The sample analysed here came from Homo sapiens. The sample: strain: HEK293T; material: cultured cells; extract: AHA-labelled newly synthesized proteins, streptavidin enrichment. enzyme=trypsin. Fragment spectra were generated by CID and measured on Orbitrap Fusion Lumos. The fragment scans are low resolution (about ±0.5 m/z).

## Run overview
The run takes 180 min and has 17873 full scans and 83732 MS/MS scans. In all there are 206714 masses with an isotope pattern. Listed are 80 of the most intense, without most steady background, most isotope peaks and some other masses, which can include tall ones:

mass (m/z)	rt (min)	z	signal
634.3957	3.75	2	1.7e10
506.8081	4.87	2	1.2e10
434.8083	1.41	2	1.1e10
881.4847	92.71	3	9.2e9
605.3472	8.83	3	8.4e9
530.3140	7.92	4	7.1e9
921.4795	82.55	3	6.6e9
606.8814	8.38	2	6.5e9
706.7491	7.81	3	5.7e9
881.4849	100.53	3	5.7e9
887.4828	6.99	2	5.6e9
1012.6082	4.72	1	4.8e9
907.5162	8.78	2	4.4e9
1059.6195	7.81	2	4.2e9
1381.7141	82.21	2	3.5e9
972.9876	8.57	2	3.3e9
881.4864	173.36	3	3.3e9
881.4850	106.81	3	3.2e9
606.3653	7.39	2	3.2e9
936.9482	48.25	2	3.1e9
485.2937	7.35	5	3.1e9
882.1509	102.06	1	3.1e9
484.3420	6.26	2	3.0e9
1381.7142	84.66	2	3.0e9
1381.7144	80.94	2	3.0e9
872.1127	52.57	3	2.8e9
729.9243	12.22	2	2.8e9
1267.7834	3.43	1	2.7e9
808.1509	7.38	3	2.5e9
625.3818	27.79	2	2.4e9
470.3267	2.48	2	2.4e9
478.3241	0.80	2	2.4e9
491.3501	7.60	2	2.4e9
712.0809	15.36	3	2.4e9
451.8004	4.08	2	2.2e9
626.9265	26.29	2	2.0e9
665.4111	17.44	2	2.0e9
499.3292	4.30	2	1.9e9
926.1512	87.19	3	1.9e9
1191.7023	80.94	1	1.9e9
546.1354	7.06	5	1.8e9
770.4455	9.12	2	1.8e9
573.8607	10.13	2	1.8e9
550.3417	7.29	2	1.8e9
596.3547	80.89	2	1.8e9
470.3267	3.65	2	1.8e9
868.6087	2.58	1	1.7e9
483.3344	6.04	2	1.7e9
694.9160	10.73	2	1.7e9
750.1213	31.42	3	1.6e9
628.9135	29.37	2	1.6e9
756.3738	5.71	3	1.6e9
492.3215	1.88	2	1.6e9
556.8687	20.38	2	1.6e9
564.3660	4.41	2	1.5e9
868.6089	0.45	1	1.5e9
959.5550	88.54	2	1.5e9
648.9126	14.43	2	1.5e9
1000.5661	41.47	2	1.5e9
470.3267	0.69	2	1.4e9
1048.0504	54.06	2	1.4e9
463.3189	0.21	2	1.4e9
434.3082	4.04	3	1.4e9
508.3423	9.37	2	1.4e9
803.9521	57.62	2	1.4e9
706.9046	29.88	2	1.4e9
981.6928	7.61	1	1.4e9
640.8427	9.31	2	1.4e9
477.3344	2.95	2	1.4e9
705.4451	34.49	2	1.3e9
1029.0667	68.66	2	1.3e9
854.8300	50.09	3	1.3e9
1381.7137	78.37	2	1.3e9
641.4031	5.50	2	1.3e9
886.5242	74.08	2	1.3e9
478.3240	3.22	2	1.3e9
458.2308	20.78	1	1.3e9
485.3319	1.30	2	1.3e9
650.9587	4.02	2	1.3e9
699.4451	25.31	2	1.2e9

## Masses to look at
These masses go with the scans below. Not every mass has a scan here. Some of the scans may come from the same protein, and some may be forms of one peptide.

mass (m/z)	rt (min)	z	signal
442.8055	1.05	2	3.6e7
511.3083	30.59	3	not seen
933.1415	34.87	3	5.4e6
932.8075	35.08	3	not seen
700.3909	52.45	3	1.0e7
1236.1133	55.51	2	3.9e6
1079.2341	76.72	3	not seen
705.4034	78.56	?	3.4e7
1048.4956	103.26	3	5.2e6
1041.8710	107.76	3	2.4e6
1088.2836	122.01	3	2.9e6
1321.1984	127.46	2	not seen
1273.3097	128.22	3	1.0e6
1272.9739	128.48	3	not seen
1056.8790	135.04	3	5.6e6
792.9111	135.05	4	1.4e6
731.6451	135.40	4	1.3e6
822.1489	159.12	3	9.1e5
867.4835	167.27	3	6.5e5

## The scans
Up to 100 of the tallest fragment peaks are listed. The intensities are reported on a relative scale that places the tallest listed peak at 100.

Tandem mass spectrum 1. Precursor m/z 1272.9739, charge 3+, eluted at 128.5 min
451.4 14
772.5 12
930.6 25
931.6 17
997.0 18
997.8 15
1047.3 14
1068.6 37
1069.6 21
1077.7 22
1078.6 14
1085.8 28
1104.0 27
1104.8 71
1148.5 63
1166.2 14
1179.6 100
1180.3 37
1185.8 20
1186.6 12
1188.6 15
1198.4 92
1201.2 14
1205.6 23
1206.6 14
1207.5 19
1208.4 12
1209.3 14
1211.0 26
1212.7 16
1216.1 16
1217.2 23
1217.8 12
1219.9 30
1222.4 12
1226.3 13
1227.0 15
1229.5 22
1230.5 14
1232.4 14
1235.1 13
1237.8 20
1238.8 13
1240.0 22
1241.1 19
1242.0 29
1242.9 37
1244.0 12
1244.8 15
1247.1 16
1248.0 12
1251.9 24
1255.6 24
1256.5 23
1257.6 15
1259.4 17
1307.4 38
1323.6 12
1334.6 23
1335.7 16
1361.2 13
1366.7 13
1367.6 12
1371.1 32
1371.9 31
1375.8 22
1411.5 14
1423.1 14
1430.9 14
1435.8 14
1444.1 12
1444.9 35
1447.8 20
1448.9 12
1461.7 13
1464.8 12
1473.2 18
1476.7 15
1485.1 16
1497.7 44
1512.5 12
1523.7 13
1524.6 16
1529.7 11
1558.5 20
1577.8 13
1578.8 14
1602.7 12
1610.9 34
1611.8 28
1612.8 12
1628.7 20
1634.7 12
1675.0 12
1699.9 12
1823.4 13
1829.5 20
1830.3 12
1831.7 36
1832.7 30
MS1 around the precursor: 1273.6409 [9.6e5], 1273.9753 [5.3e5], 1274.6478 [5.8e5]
Putative peptide: [TMTpro]-EESFRDPAEVLGTGAEVDYLEQFGTSSFK[TMTpro]
Confidence in the match: confident, 99%
Fragment assignments: 451.4 y1, 772.5 y4, 930.6 y6, 931.6 y6 iso1, 997.0 b16²⁺, 1068.6 b6, 1069.6 b6 iso1, 1077.7 y7, 1078.6 y7 iso1, 1085.8 y27³⁺, 1104.0 b18²⁺, 1185.8 b19²⁺, 1205.6 y8, 1206.6 y8 iso1, 1227.0 y20²⁺, 1334.6 y9, 1335.7 y9 iso1, 1371.1 b22²⁺, 1447.8 y10, 1448.9 y10 iso1, 1464.8 b10, 1577.8 b11, 1578.8 b11 iso1, 1610.9 y11, 1611.8 y11 iso1, 1634.7 b12

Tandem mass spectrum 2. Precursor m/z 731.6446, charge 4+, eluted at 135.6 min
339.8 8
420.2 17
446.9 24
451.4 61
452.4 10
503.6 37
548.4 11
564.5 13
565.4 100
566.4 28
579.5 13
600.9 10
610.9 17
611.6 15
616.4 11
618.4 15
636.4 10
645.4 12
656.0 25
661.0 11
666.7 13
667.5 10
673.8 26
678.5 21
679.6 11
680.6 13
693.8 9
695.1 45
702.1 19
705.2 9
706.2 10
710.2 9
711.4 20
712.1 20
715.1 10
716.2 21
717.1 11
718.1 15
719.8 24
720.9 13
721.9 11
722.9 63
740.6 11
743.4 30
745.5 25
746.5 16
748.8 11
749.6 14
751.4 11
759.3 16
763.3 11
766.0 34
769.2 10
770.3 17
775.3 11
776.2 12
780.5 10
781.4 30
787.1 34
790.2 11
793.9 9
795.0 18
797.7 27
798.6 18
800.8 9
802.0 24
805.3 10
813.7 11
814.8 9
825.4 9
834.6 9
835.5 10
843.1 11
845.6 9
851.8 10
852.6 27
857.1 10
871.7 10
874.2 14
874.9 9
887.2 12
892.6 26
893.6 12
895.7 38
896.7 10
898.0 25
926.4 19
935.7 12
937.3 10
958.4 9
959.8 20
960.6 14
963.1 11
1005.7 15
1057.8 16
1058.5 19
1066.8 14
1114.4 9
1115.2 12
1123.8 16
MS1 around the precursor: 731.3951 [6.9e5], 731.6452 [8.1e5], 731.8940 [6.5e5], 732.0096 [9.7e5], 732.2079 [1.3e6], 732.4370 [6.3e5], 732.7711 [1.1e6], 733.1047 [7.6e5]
Putative peptide: [TMTpro]-IVVEFLQSNSDSTYEDLINK[TMTpro] via the M+1 peak
Confidence in the match: probable, 95%
Fragment assignments: 451.4 y1, 452.4 y1 iso1, 503.6 b6²⁺, 548.4 y2-NH3, 565.4 y2, 566.4 y2 iso1, 616.4 b3, 678.5 y3, 679.6 y3 iso1, 745.5 b4, 751.4 y10²⁺, 769.2 b11²⁺, 795.0 y11²⁺, 892.6 b5, 893.6 b5 iso1, 895.7 y13²⁺, 1005.7 b6, 1066.8 b16²⁺

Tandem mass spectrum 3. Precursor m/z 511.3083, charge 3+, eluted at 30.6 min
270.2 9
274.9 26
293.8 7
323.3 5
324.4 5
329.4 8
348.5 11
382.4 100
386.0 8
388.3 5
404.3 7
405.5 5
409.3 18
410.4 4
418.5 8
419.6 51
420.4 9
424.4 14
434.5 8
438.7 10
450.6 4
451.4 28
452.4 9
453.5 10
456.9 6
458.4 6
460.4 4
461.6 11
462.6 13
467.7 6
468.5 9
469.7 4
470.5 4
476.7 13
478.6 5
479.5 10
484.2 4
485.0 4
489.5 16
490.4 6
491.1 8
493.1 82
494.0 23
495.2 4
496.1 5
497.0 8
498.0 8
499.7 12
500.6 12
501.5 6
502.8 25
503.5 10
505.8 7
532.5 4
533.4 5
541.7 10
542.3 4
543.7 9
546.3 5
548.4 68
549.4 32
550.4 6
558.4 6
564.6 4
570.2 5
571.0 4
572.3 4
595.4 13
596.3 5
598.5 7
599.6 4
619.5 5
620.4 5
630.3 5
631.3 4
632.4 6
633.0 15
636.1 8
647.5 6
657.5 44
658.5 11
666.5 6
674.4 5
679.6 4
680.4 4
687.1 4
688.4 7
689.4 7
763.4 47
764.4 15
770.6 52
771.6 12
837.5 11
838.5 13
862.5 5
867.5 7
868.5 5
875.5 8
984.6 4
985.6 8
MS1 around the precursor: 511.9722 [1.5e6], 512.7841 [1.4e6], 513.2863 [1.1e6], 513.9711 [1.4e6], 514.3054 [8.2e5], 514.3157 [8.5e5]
Putative peptide: [TMTpro]-LQQYFPK[TMTpro]
Confidence in the match: probable, 95%
Fragment assignments: 274.9 y2²⁺, 348.5 y3²⁺, 419.6 b4²⁺, 451.4 y1, 452.4 y1 iso1, 493.1 b5²⁺, 541.7 b6²⁺, 546.3 b2, 548.4 y2, 549.4 y2 iso1, 657.5 b3-NH3, 658.5 b3-NH3 iso1, 674.4 b3, 837.5 b4, 984.6 b5

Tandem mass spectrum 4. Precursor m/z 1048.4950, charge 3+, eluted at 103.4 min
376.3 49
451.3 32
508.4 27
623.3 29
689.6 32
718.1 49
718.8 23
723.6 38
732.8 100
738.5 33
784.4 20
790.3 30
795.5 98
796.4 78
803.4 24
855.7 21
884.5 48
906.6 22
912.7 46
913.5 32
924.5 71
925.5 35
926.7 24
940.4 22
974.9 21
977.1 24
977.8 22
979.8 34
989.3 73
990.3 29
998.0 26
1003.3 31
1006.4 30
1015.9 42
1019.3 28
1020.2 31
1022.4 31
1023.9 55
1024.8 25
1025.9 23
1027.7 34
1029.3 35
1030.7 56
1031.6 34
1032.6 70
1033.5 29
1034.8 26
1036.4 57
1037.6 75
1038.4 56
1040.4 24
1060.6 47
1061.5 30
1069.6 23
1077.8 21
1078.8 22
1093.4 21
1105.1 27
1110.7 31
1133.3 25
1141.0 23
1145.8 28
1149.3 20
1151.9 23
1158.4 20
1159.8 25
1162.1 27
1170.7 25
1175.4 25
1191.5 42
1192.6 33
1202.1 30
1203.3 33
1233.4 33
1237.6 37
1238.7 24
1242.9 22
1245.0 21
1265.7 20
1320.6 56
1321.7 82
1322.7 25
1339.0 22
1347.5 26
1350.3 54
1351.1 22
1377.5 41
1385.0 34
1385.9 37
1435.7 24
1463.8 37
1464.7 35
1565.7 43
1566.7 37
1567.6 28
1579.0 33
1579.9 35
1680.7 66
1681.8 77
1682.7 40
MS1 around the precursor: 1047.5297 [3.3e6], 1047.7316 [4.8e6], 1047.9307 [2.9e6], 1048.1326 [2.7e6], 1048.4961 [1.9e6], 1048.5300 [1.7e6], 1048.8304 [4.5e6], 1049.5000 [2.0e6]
Putative peptide: [TMTpro]-APSENWAMEGGMDPESLLEGDDGK[TMTpro]
Confidence in the match: confident, 99%
Fragment assignments: 376.3 b1, 451.3 y1, 508.4 y2, 623.3 y3, 738.5 y4, 790.3 y12²⁺, 795.5 y5, 803.4 b5, 855.7 y13²⁺, 912.7 y15²⁺, 924.5 y6, 925.5 y6 iso1, 977.1 y16²⁺, 1037.6 y7, 1038.4 y7 iso1, 1060.6 b7, 1061.5 b7 iso1, 1110.7 b18²⁺, 1162.1 y19-H2O²⁺, 1175.4 b19²⁺, 1191.5 b8, 1192.6 b8 iso1, 1237.6 y9, 1238.7 y9 iso1, 1320.6 b9, 1347.5 b23²⁺, 1385.0 y23²⁺, 1463.8 y11, 1464.7 y11 iso1, 1565.7 b12, 1566.7 b12 iso1, 1680.7 b13, 1681.8 b13 iso1

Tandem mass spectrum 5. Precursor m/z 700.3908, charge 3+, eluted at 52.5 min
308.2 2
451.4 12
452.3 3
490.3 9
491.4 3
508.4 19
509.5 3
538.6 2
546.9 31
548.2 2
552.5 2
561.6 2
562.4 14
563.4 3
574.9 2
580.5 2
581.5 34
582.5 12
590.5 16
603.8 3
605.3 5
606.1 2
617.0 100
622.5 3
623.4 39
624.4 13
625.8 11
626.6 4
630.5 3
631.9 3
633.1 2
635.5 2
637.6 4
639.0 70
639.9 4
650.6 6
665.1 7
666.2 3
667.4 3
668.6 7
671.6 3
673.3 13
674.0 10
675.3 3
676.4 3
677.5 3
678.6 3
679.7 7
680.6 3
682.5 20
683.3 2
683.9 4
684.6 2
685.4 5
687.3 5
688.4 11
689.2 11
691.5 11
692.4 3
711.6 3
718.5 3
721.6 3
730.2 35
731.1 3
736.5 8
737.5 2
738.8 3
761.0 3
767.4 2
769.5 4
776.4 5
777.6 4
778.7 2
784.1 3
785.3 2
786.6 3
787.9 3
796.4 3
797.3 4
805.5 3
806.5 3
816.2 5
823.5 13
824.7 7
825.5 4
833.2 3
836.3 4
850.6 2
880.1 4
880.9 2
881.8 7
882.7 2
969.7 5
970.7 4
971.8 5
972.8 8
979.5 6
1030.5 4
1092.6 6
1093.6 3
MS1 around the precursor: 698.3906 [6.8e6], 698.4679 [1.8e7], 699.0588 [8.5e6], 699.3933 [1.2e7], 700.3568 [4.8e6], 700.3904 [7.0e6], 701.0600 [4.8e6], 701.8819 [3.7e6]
Putative peptide: [TMTpro]-SVAPFDQNLSIDGK[TMTpro]
Confidence in the match: confident, 99%
Fragment assignments: 451.4 y1, 452.3 y1 iso1, 490.3 y2-H2O, 508.4 y2, 509.5 y2 iso1, 562.4 b3, 563.4 b3 iso1, 623.4 y3, 624.4 y3 iso1, 639.0 b9²⁺, 673.3 b10-H2O²⁺, 682.5 b10²⁺, 718.5 y4-H2O, 730.2 b11-H2O²⁺, 736.5 y4, 737.5 y4 iso1, 823.5 y5

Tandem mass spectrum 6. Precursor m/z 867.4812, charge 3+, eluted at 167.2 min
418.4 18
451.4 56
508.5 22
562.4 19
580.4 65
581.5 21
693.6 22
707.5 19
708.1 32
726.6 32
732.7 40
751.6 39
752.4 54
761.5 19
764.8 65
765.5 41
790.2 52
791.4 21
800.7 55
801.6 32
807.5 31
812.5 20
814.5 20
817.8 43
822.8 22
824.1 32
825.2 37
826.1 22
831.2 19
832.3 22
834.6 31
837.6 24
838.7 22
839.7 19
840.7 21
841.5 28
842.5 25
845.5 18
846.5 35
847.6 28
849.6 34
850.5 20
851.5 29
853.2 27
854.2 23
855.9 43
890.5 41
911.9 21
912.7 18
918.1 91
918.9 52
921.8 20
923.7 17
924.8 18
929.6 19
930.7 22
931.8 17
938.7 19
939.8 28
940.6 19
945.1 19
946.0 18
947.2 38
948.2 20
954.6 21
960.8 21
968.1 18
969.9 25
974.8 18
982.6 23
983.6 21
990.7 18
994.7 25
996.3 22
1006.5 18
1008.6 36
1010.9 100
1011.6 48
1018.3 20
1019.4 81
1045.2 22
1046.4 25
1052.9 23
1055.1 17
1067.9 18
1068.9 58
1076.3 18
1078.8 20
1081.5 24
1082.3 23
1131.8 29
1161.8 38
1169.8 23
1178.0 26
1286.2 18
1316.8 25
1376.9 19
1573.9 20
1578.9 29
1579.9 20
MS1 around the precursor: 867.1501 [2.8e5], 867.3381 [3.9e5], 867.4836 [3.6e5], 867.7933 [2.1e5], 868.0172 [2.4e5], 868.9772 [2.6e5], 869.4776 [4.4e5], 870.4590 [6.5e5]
Putative peptide: [TMTpro]-LVYQIFDTFFAEQ[Deamidated]IEK[TMTpro]
Confidence in the match: possible, 45%
Not ruled out: [TMTpro]-LVYQIFDTFFAEQIEK[TMTpro] via the M+1 peak - unlikely, 10%
The 1 Da shift has two readings: isotope or deamidation.
Fragment assignments (top candidate): 418.4 b1, 451.4 y1, 562.4 y2-H2O, 580.4 y2, 581.5 y2 iso1, 693.6 y3, 790.2 b10²⁺, 822.8 y4, 840.7 y11²⁺, 890.5 b12²⁺, 921.8 b5, 954.6 b13²⁺, 1010.9 b14²⁺, 1068.9 b6, 1169.8 y7, 1316.8 y8, 1578.9 b10, 1579.9 b10 iso1

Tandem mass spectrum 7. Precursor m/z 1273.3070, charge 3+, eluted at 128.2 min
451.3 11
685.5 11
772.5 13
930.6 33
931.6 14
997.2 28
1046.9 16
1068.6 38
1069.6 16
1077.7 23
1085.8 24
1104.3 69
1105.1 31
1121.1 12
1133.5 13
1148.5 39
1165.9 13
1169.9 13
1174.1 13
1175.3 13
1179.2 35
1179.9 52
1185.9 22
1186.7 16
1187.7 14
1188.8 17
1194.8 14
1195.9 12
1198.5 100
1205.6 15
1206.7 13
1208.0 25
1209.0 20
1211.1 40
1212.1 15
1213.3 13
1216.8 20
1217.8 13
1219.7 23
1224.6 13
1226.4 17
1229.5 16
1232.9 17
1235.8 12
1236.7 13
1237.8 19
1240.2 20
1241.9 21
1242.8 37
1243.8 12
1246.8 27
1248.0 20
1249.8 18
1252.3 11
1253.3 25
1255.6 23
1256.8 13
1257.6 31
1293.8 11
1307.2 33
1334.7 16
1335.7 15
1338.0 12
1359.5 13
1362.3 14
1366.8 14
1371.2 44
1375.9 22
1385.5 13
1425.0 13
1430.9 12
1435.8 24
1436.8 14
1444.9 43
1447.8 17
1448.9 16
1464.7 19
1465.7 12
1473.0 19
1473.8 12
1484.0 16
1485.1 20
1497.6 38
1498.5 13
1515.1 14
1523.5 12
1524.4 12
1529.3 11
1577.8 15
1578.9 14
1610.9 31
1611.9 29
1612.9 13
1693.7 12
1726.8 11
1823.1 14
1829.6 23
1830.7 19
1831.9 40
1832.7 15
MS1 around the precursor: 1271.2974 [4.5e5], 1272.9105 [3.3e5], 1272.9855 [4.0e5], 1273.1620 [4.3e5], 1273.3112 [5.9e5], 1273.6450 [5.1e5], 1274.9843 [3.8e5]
Relative to scan 1, this peptide measures about 1.00 Da heavier. The peaks in common include that scan's y1, y4, y6, y7, y8, y9, y10 and y11.
Putative peptide: [TMTpro]-EESFR[Deamidated]DPAEVLGTGAEVDYLEQFGTSSFK[TMTpro]
Confidence in the match: likely, 80%
Fragment assignments: 451.3 y1, 685.5 y3, 772.5 y4, 930.6 y6, 931.6 y6 iso1, 1077.7 y7, 1104.3 b18²⁺, 1205.6 y8, 1206.7 y8 iso1, 1219.7 b8-H2O, 1237.8 b8, 1242.8 b20²⁺, 1307.2 b21²⁺, 1334.7 y9, 1335.7 y9 iso1, 1371.2 b22²⁺, 1444.9 b23²⁺, 1447.8 y10, 1448.9 y10 iso1, 1610.9 y11, 1611.9 y11 iso1

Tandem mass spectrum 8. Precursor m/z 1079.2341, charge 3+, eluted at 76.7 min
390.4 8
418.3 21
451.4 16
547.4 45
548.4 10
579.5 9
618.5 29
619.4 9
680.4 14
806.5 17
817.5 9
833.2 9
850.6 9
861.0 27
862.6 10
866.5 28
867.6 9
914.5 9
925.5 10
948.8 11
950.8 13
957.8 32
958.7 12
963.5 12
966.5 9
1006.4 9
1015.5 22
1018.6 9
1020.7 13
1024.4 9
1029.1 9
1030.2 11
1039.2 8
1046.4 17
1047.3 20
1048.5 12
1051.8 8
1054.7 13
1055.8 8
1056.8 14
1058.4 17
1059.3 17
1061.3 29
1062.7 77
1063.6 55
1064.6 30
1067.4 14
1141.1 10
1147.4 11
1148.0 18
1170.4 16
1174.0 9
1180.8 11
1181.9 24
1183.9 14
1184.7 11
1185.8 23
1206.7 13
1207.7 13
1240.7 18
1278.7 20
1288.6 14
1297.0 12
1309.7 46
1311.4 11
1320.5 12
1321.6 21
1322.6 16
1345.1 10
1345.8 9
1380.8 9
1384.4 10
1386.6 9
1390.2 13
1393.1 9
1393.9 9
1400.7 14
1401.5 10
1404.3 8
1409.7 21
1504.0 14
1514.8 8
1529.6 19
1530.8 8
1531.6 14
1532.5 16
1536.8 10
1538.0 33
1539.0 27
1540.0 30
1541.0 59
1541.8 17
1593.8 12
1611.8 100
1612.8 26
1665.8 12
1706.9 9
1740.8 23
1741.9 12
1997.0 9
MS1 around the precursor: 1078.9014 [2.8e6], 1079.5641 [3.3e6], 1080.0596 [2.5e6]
Putative peptide: [TMTpro]-LEAPFTQ[Deamidated]DDTLGLENSHPVWTQK[TMTpro]
Confidence in the match: possible, 55%
Not ruled out: [TMTpro]-LEAPFTQDDTLGLEN[Deamidated]SHPVWTQK[TMTpro] - unlikely, 10%
The doubt is over which residue is modified.
Fragment assignments (top candidate): 390.4 a1, 418.3 b1, 451.4 y1, 547.4 b2, 548.4 b2 iso1, 579.5 y2, 618.5 b3, 619.4 b3 iso1, 680.4 y3, 850.6 y12²⁺, 862.6 b5, 866.5 y4, 867.6 y4 iso1, 957.8 y14²⁺, 963.5 b6, 966.5 b15-H2O²⁺, 1062.7 y6, 1063.6 y6 iso1, 1185.8 b19²⁺, 1207.7 b8, 1278.7 b20²⁺, 1309.7 y20²⁺, 1345.1 y21²⁺, 1400.7 y9, 1401.5 y9 iso1, 1409.7 y22²⁺, 1536.8 b11, 1593.8 b12, 1706.9 b13

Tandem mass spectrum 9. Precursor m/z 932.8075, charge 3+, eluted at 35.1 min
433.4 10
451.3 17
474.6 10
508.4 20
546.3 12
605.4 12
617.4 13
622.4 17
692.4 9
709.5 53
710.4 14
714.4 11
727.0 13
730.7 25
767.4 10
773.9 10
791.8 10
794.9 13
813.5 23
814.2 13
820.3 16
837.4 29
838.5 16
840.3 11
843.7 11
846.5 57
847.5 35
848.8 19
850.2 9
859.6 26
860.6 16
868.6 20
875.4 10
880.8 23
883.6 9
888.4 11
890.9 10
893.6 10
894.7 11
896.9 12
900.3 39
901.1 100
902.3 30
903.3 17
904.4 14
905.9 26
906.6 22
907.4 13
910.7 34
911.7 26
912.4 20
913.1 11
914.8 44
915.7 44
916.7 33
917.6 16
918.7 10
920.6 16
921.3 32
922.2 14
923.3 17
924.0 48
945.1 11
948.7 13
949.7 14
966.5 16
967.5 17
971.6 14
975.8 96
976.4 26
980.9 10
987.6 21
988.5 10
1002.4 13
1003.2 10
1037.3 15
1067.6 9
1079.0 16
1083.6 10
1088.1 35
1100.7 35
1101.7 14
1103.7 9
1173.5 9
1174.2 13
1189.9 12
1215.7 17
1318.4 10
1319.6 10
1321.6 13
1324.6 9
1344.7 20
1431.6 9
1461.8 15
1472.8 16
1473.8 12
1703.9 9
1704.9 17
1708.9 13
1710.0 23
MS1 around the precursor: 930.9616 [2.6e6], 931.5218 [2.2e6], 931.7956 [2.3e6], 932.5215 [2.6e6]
Putative peptide: [TMTpro]-QLALEQLDEQDGDAEQSNGK[TMTpro]
Confidence in the match: confident, 99%
Fragment assignments: 433.4 b1 or y1-H2O, 451.3 y1, 508.4 y2, 546.3 b2, 605.4 y3-NH3 or y9²⁺, 617.4 b3, 622.4 y3, 692.4 y4-NH3, 709.5 y4, 710.4 y4 iso1, 727.0 y11²⁺, 837.4 y5, 838.5 y5 iso1, 859.6 b5, 860.6 b5 iso1, 966.5 y6, 971.6 b15-H2O²⁺, 987.6 b6, 988.5 b6 iso1, 1088.1 b17²⁺, 1100.7 b7, 1101.7 b7 iso1, 1215.7 b8, 1324.6 y10, 1344.7 b9, 1472.8 b10, 1473.8 b10 iso1

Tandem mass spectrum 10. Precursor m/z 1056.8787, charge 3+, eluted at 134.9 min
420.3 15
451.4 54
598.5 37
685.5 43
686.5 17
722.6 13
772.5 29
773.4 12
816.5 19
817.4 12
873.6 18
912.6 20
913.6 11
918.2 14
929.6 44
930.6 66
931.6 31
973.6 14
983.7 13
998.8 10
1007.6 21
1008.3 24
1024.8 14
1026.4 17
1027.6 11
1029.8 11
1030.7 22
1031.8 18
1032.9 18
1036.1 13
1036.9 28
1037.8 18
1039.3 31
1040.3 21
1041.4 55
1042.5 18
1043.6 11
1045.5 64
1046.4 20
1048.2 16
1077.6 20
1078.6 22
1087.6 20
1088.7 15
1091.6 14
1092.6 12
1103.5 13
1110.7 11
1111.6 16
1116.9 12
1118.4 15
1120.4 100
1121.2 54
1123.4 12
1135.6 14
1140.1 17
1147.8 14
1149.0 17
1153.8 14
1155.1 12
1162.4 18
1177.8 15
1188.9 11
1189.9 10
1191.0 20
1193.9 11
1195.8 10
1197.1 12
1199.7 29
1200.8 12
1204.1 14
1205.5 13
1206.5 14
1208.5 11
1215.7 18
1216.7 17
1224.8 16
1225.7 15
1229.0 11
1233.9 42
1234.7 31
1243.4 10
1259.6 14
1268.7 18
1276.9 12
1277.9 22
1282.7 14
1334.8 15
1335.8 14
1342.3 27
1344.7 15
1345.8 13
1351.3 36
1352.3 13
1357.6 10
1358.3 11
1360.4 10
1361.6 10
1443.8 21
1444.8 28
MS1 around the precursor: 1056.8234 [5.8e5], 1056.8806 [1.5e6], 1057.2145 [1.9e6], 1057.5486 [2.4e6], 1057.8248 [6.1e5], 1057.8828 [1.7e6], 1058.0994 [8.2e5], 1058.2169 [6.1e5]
Against scan 1, the neutral mass is about 648.29 Da lighter. Recurring here: that scan's y1, y4, y6, y7 and y9. Moved by the same mass: that scan's b6 to 420.3 (b1 here), b10 to 816.5 (b5 here), b11 to 929.6 (b6 here).
Putative peptide: [TMTpro]-DPAEVLGTGAEVDYLEQFGTSSFK[TMTpro]
Confidence in the match: confident, 99%
Fragment assignments: 420.3 b1, 451.4 y1, 598.5 y2, 685.5 y3, 686.5 y3 iso1, 722.6 b12²⁺, 772.5 y4, 773.4 y4 iso1, 816.5 b5, 817.4 b5 iso1, 873.6 y5, 918.2 b15²⁺, 929.6 b6, 930.6 y6, 931.6 y6 iso1, 1041.4 y16²⁺, 1077.6 y7, 1087.6 b8, 1088.7 b8 iso1, 1120.4 b18²⁺ or y18²⁺, 1215.7 b10, 1216.7 b10 iso1, 1233.9 b21-H2O²⁺, 1334.8 y9, 1335.8 y9 iso1, 1344.7 b11, 1345.8 b11 iso1, 1443.8 b12

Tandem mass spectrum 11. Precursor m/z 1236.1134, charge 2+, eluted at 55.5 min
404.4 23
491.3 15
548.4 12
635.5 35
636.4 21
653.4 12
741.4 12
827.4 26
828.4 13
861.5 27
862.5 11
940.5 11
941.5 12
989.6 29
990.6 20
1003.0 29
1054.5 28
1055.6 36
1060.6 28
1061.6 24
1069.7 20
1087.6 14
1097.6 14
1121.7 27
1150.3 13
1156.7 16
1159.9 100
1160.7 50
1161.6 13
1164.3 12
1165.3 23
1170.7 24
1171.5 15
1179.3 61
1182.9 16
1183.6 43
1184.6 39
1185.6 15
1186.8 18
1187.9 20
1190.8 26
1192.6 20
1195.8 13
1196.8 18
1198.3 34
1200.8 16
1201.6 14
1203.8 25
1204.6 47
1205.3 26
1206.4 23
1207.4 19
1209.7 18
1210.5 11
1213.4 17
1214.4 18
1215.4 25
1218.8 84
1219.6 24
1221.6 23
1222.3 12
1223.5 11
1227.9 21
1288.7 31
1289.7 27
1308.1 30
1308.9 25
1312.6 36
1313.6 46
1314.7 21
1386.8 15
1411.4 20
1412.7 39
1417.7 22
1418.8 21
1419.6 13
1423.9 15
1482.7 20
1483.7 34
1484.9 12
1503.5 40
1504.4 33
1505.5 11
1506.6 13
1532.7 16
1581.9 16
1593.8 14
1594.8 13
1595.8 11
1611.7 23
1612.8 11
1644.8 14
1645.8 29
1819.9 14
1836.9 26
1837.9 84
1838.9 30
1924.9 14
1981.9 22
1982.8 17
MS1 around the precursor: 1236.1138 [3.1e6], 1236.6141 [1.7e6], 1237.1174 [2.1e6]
Putative peptide: [TMTpro]-VSGSPEQAVEENLSSYSLDR
Confidence in the match: confident, 99%
Fragment assignments: 404.4 b1, 491.3 b2, 548.4 b3, 635.5 b4, 653.4 y5, 827.4 y7, 828.4 y7 iso1, 861.5 b6, 862.5 b6 iso1, 940.5 y8, 989.6 b7, 990.6 b7 iso1, 1054.5 y9, 1060.6 b8, 1061.6 b8 iso1, 1183.6 y10, 1184.6 y10 iso1, 1288.7 b10, 1289.7 b10 iso1, 1312.6 y11, 1417.7 b11, 1418.8 b11 iso1, 1482.7 y13, 1593.8 y14-NH3, 1594.8 y14-NH3 iso1, 1644.8 b13, 1819.9 y16-NH3, 1836.9 y16, 1981.9 b16, 1982.8 b16 iso1

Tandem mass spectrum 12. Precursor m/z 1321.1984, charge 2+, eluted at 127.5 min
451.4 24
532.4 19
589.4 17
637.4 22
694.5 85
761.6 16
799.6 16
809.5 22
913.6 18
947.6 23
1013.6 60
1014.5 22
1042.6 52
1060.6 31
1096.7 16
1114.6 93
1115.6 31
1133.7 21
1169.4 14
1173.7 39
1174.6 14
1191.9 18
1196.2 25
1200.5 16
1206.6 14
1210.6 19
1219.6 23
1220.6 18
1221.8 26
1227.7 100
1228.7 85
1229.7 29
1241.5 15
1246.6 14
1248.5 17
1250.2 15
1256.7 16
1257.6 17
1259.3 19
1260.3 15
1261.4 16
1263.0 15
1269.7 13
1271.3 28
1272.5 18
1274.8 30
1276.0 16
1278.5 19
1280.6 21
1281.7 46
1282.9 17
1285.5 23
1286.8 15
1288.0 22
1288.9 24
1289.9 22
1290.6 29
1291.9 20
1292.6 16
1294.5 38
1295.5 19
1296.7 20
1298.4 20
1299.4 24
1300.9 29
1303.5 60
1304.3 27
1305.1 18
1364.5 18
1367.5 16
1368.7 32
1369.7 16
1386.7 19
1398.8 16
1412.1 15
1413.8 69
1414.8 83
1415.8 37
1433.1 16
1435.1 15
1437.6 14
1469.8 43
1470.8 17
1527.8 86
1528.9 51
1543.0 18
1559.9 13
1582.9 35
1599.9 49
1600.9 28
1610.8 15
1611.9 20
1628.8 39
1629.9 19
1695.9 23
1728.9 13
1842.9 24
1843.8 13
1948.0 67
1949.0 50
Putative peptide: [TMTpro]-NLGPINEWWITGFDGGEK[TMTpro]
Confidence in the match: confident, 99%
Fragment assignments: 451.4 y1, 532.4 b2, 589.4 b3, 637.4 y3, 694.5 y4, 799.6 b5, 809.5 y5, 913.6 b6, 1013.6 y7, 1014.5 y7 iso1, 1042.6 b7, 1114.6 y8, 1115.6 y8 iso1, 1210.6 b8-H2O or y9-NH3, 1227.7 y9, 1413.8 y10, 1414.8 b9, 1415.8 b9 iso1, 1527.8 b10, 1528.9 b10 iso1, 1599.9 y11, 1600.9 y11 iso1, 1611.9 b11-NH3, 1628.8 b11, 1629.9 b11 iso1, 1728.9 y12, 1842.9 y13, 1843.8 y13 iso1, 1948.0 b14, 1949.0 b14 iso1

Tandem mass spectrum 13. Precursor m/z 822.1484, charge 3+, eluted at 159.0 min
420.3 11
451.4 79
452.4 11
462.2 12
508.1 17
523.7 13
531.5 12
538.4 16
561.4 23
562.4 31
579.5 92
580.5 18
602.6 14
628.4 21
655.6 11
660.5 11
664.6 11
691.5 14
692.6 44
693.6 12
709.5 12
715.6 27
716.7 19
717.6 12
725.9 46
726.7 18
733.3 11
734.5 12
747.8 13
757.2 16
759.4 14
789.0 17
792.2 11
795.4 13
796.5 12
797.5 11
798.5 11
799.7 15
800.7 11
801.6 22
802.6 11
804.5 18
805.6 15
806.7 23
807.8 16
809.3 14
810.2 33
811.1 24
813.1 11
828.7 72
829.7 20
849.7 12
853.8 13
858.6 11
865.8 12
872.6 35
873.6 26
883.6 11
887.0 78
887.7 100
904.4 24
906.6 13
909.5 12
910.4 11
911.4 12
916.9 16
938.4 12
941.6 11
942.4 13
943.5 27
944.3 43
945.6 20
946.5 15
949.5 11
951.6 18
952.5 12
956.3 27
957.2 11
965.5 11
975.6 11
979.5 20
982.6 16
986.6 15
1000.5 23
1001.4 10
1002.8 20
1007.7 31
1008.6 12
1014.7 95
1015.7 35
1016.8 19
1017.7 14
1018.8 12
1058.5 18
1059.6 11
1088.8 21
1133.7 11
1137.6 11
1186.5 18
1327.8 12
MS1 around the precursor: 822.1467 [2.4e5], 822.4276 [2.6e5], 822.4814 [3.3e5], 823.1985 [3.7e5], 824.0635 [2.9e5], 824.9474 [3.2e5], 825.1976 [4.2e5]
Putative peptide: [TMTpro]-LIALIWPSEWQMIQK[TMTpro]
Confidence in the match: confident, 99%
Fragment assignments: 451.4 y1, 452.4 y1 iso1, 531.5 b2, 562.4 y2-NH3, 579.5 y2, 580.5 y2 iso1, 602.6 b3, 664.6 b9²⁺, 692.6 y3, 693.6 y3 iso1, 715.6 b4, 725.9 y9²⁺, 828.7 b5, 829.7 b5 iso1, 887.0 b12²⁺, 951.6 y5, 952.5 y5 iso1, 1007.7 b14²⁺, 1014.7 b6, 1015.7 b6 iso1, 1327.8 b9

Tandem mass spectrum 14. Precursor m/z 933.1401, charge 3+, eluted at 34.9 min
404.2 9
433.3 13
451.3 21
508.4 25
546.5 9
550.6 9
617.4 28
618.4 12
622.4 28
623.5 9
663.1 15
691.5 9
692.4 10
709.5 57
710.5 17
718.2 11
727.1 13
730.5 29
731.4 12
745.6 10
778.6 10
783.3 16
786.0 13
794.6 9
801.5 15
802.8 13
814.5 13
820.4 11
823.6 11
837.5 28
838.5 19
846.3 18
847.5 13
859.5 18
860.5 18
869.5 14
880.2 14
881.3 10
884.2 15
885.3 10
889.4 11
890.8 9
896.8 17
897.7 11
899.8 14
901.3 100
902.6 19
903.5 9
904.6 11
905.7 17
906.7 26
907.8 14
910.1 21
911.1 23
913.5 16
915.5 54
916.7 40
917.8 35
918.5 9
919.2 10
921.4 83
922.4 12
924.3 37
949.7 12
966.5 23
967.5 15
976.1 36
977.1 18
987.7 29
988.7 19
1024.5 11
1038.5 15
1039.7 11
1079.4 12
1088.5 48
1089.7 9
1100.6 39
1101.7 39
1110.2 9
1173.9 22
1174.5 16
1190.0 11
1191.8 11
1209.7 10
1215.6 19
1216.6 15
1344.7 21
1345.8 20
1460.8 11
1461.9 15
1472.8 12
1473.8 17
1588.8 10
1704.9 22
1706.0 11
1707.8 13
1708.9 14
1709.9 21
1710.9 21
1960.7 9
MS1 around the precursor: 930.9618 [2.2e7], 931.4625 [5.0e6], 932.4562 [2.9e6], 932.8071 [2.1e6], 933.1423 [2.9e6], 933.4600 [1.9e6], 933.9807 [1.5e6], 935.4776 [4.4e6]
Compared with scan 9, this peptide measures about 1.00 Da heavier. Recurring here: that scan's b9, b17²⁺, y1, y2, y3, y4, y5 and y6.
Putative peptide: [TMTpro]-QLALEQLDEQ[Deamidated]DGDAEQSNGK[TMTpro]
Confidence in the match: possible, 55%
Not ruled out: [TMTpro]-QLALEQ[Deamidated]LDEQDGDAEQSNGK[TMTpro] - unlikely, 20%; [TMTpro]-QLALEQLDEQDGDAEQSNGK[TMTpro] via the M+1 peak - unlikely, 10%; [TMTpro]-QLALEQLDEQDGDAEQ[Deamidated]SNGK[TMTpro] - unlikely, 5%
Fragment assignments (top candidate): 433.3 b1, 451.3 y1, 508.4 y2, 546.5 b2, 617.4 b3, 618.4 b3 iso1, 622.4 y3, 623.5 y3 iso1, 663.1 y10²⁺, 709.5 y4, 710.5 y4 iso1, 730.5 b4, 731.4 b4 iso1, 786.0 b11-H2O²⁺, 814.5 b12-H2O²⁺, 823.6 b12²⁺, 837.5 y5, 838.5 y5 iso1, 859.5 b5, 966.5 y6, 967.5 y6 iso1, 987.7 b6, 988.7 b6 iso1, 1088.5 b17²⁺, 1100.6 b7, 1209.7 y9, 1215.6 b8, 1216.6 b8 iso1, 1344.7 b9, 1345.8 b9 iso1, 1473.8 b10, 1588.8 b11

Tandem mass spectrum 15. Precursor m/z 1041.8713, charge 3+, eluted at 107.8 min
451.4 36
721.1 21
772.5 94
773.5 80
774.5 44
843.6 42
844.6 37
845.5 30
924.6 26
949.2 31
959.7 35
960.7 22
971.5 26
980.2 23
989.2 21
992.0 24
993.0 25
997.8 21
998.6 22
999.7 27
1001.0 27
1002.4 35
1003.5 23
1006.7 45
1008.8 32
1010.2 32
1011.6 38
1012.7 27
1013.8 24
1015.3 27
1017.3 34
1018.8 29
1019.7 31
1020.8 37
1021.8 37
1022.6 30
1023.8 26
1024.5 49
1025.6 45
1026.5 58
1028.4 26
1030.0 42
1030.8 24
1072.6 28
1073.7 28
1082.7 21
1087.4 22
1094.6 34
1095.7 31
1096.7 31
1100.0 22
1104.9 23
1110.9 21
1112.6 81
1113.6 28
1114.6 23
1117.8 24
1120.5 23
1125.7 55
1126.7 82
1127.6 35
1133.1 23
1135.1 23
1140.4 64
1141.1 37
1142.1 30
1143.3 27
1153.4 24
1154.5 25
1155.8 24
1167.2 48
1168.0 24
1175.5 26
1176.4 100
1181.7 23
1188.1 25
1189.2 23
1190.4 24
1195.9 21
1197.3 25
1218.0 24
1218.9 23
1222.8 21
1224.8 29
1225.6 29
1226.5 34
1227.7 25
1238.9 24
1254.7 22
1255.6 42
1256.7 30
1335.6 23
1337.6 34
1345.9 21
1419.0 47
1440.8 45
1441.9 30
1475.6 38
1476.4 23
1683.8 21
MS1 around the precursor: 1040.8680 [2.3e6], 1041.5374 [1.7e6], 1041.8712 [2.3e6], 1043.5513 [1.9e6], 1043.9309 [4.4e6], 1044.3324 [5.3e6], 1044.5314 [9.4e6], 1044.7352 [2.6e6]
Putative peptide: [TMTpro]-EVLDYSTPTTNGTPEAALSEDINLIR
Confidence in the match: probable, 90%
Fragment assignments: 721.1 y13²⁺, 924.6 b5, 959.7 y8, 960.7 y8 iso1, 1006.7 y19²⁺, 1011.6 b6, 1012.7 b6 iso1, 1026.5 b17²⁺, 1072.6 y9, 1112.6 b7, 1113.6 b7 iso1, 1117.8 b19-H2O²⁺, 1126.7 b19²⁺, 1345.9 y25²⁺, 1419.0 b24²⁺, 1440.8 y13, 1441.9 y13 iso1, 1475.6 b25²⁺, 1683.8 b13

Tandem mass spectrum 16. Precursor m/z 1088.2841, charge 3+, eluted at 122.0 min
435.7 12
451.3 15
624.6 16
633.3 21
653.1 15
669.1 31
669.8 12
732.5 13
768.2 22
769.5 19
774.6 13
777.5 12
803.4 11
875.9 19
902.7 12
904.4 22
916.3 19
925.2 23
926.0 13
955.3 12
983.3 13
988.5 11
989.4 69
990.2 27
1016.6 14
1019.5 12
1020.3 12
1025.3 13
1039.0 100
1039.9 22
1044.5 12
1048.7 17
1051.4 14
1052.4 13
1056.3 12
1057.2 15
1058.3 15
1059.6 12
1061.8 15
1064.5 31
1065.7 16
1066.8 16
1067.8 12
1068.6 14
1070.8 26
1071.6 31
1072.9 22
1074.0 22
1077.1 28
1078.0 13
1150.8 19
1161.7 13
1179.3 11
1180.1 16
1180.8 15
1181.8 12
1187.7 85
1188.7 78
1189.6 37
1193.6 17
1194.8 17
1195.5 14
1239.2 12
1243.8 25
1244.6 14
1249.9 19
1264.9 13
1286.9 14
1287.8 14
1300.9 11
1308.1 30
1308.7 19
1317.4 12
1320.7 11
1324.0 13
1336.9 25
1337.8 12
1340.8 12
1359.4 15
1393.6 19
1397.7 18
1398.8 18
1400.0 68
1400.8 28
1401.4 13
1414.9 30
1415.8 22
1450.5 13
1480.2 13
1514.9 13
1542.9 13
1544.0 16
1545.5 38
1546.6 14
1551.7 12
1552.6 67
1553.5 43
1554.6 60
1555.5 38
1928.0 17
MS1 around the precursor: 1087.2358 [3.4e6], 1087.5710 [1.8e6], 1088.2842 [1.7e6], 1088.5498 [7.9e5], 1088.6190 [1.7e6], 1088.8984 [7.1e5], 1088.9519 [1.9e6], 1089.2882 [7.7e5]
Putative peptide: [TMTpro]-LQTQEK[TMTpro]PNTTVQVPAFLQELVDR
Confidence in the match: confident, 99%
Fragment assignments: 669.1 b6²⁺, 774.6 b8²⁺, 875.9 b10²⁺, 904.4 b5, 925.2 b11²⁺, 989.4 b12²⁺, 1019.5 y8, 1039.0 b13²⁺, 1180.1 y18²⁺, 1187.7 y10, 1188.7 y10 iso1, 1286.9 y11, 1336.9 b6, 1337.8 b6 iso1, 1359.4 y21²⁺, 1414.9 y12, 1415.8 y12 iso1

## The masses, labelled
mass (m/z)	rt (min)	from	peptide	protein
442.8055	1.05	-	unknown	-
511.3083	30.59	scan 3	[TMTpro]-LQQYFPK[TMTpro]	USP48
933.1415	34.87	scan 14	[TMTpro]-QLALEQLDEQ[Deamidated]DGDAEQSNGK[TMTpro] (modification uncertain)	USP48
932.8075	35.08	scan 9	[TMTpro]-QLALEQLDEQDGDAEQSNGK[TMTpro]	USP48
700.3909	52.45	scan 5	[TMTpro]-SVAPFDQNLSIDGK[TMTpro]	USP48
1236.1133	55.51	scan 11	[TMTpro]-VSGSPEQAVEENLSSYSLDR	TACC3
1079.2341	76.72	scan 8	[TMTpro]-LEAPFTQ[Deamidated]DDTLGLENSHPVWTQK[TMTpro] (uncertain)	TACC3, if the peptide is right
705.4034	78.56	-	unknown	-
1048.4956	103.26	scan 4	[TMTpro]-APSENWAMEGGMDPESLLEGDDGK[TMTpro]	DNMT1
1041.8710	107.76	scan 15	[TMTpro]-EVLDYSTPTTNGTPEAALSEDINLIR	SRPRA
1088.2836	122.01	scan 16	[TMTpro]-LQTQEK[TMTpro]PNTTVQVPAFLQELVDR	USP48
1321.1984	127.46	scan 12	[TMTpro]-NLGPINEWWITGFDGGEK[TMTpro]	DNMT1
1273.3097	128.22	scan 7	[TMTpro]-EESFR[Deamidated]DPAEVLGTGAEVDYLEQFGTSSFK[TMTpro] (uncertain)	TACC3, if the peptide is right
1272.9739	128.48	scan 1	[TMTpro]-EESFRDPAEVLGTGAEVDYLEQFGTSSFK[TMTpro]	TACC3
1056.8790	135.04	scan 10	[TMTpro]-DPAEVLGTGAEVDYLEQFGTSSFK[TMTpro]	TACC3
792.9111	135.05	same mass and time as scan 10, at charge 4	[TMTpro]-DPAEVLGTGAEVDYLEQFGTSSFK[TMTpro]	TACC3
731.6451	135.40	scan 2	[TMTpro]-IVVEFLQSNSDSTYEDLINK[TMTpro] via the M+1 peak	DNMT1
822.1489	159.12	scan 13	[TMTpro]-LIALIWPSEWQMIQK[TMTpro]	USP48
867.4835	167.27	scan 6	[TMTpro]-LVYQIFDTFFAEQ[Deamidated]IEK[TMTpro] (only a guess)	DNMT1, if the peptide is right

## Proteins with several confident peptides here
- Scans 1, 10 and 11: 3 peptides of Transforming acidic coiled-coil-containing protein 3 (TACC3, Q9Y6A5). These scans cover residues 174-193 and 522-550 of its 838 residues. Scans 7 and 8 may belong here too.
- Scans 2, 4 and 12: 3 peptides of DNA (cytosine-5)-methyltransferase 1 (DNMT1, P26358). These scans cover residues 457-474, 511-530 and 838-861 of its 1616 residues. Scan 6 may belong here too.
- Scans 3, 5, 9, 13, 14 and 16: 5 peptides of Ubiquitin carboxyl-terminal hydrolase 48 (USP48, Q86UV5). These scans cover residues 420-442, 604-623, 675-681, 795-809 and 967-980 of its 1035 residues.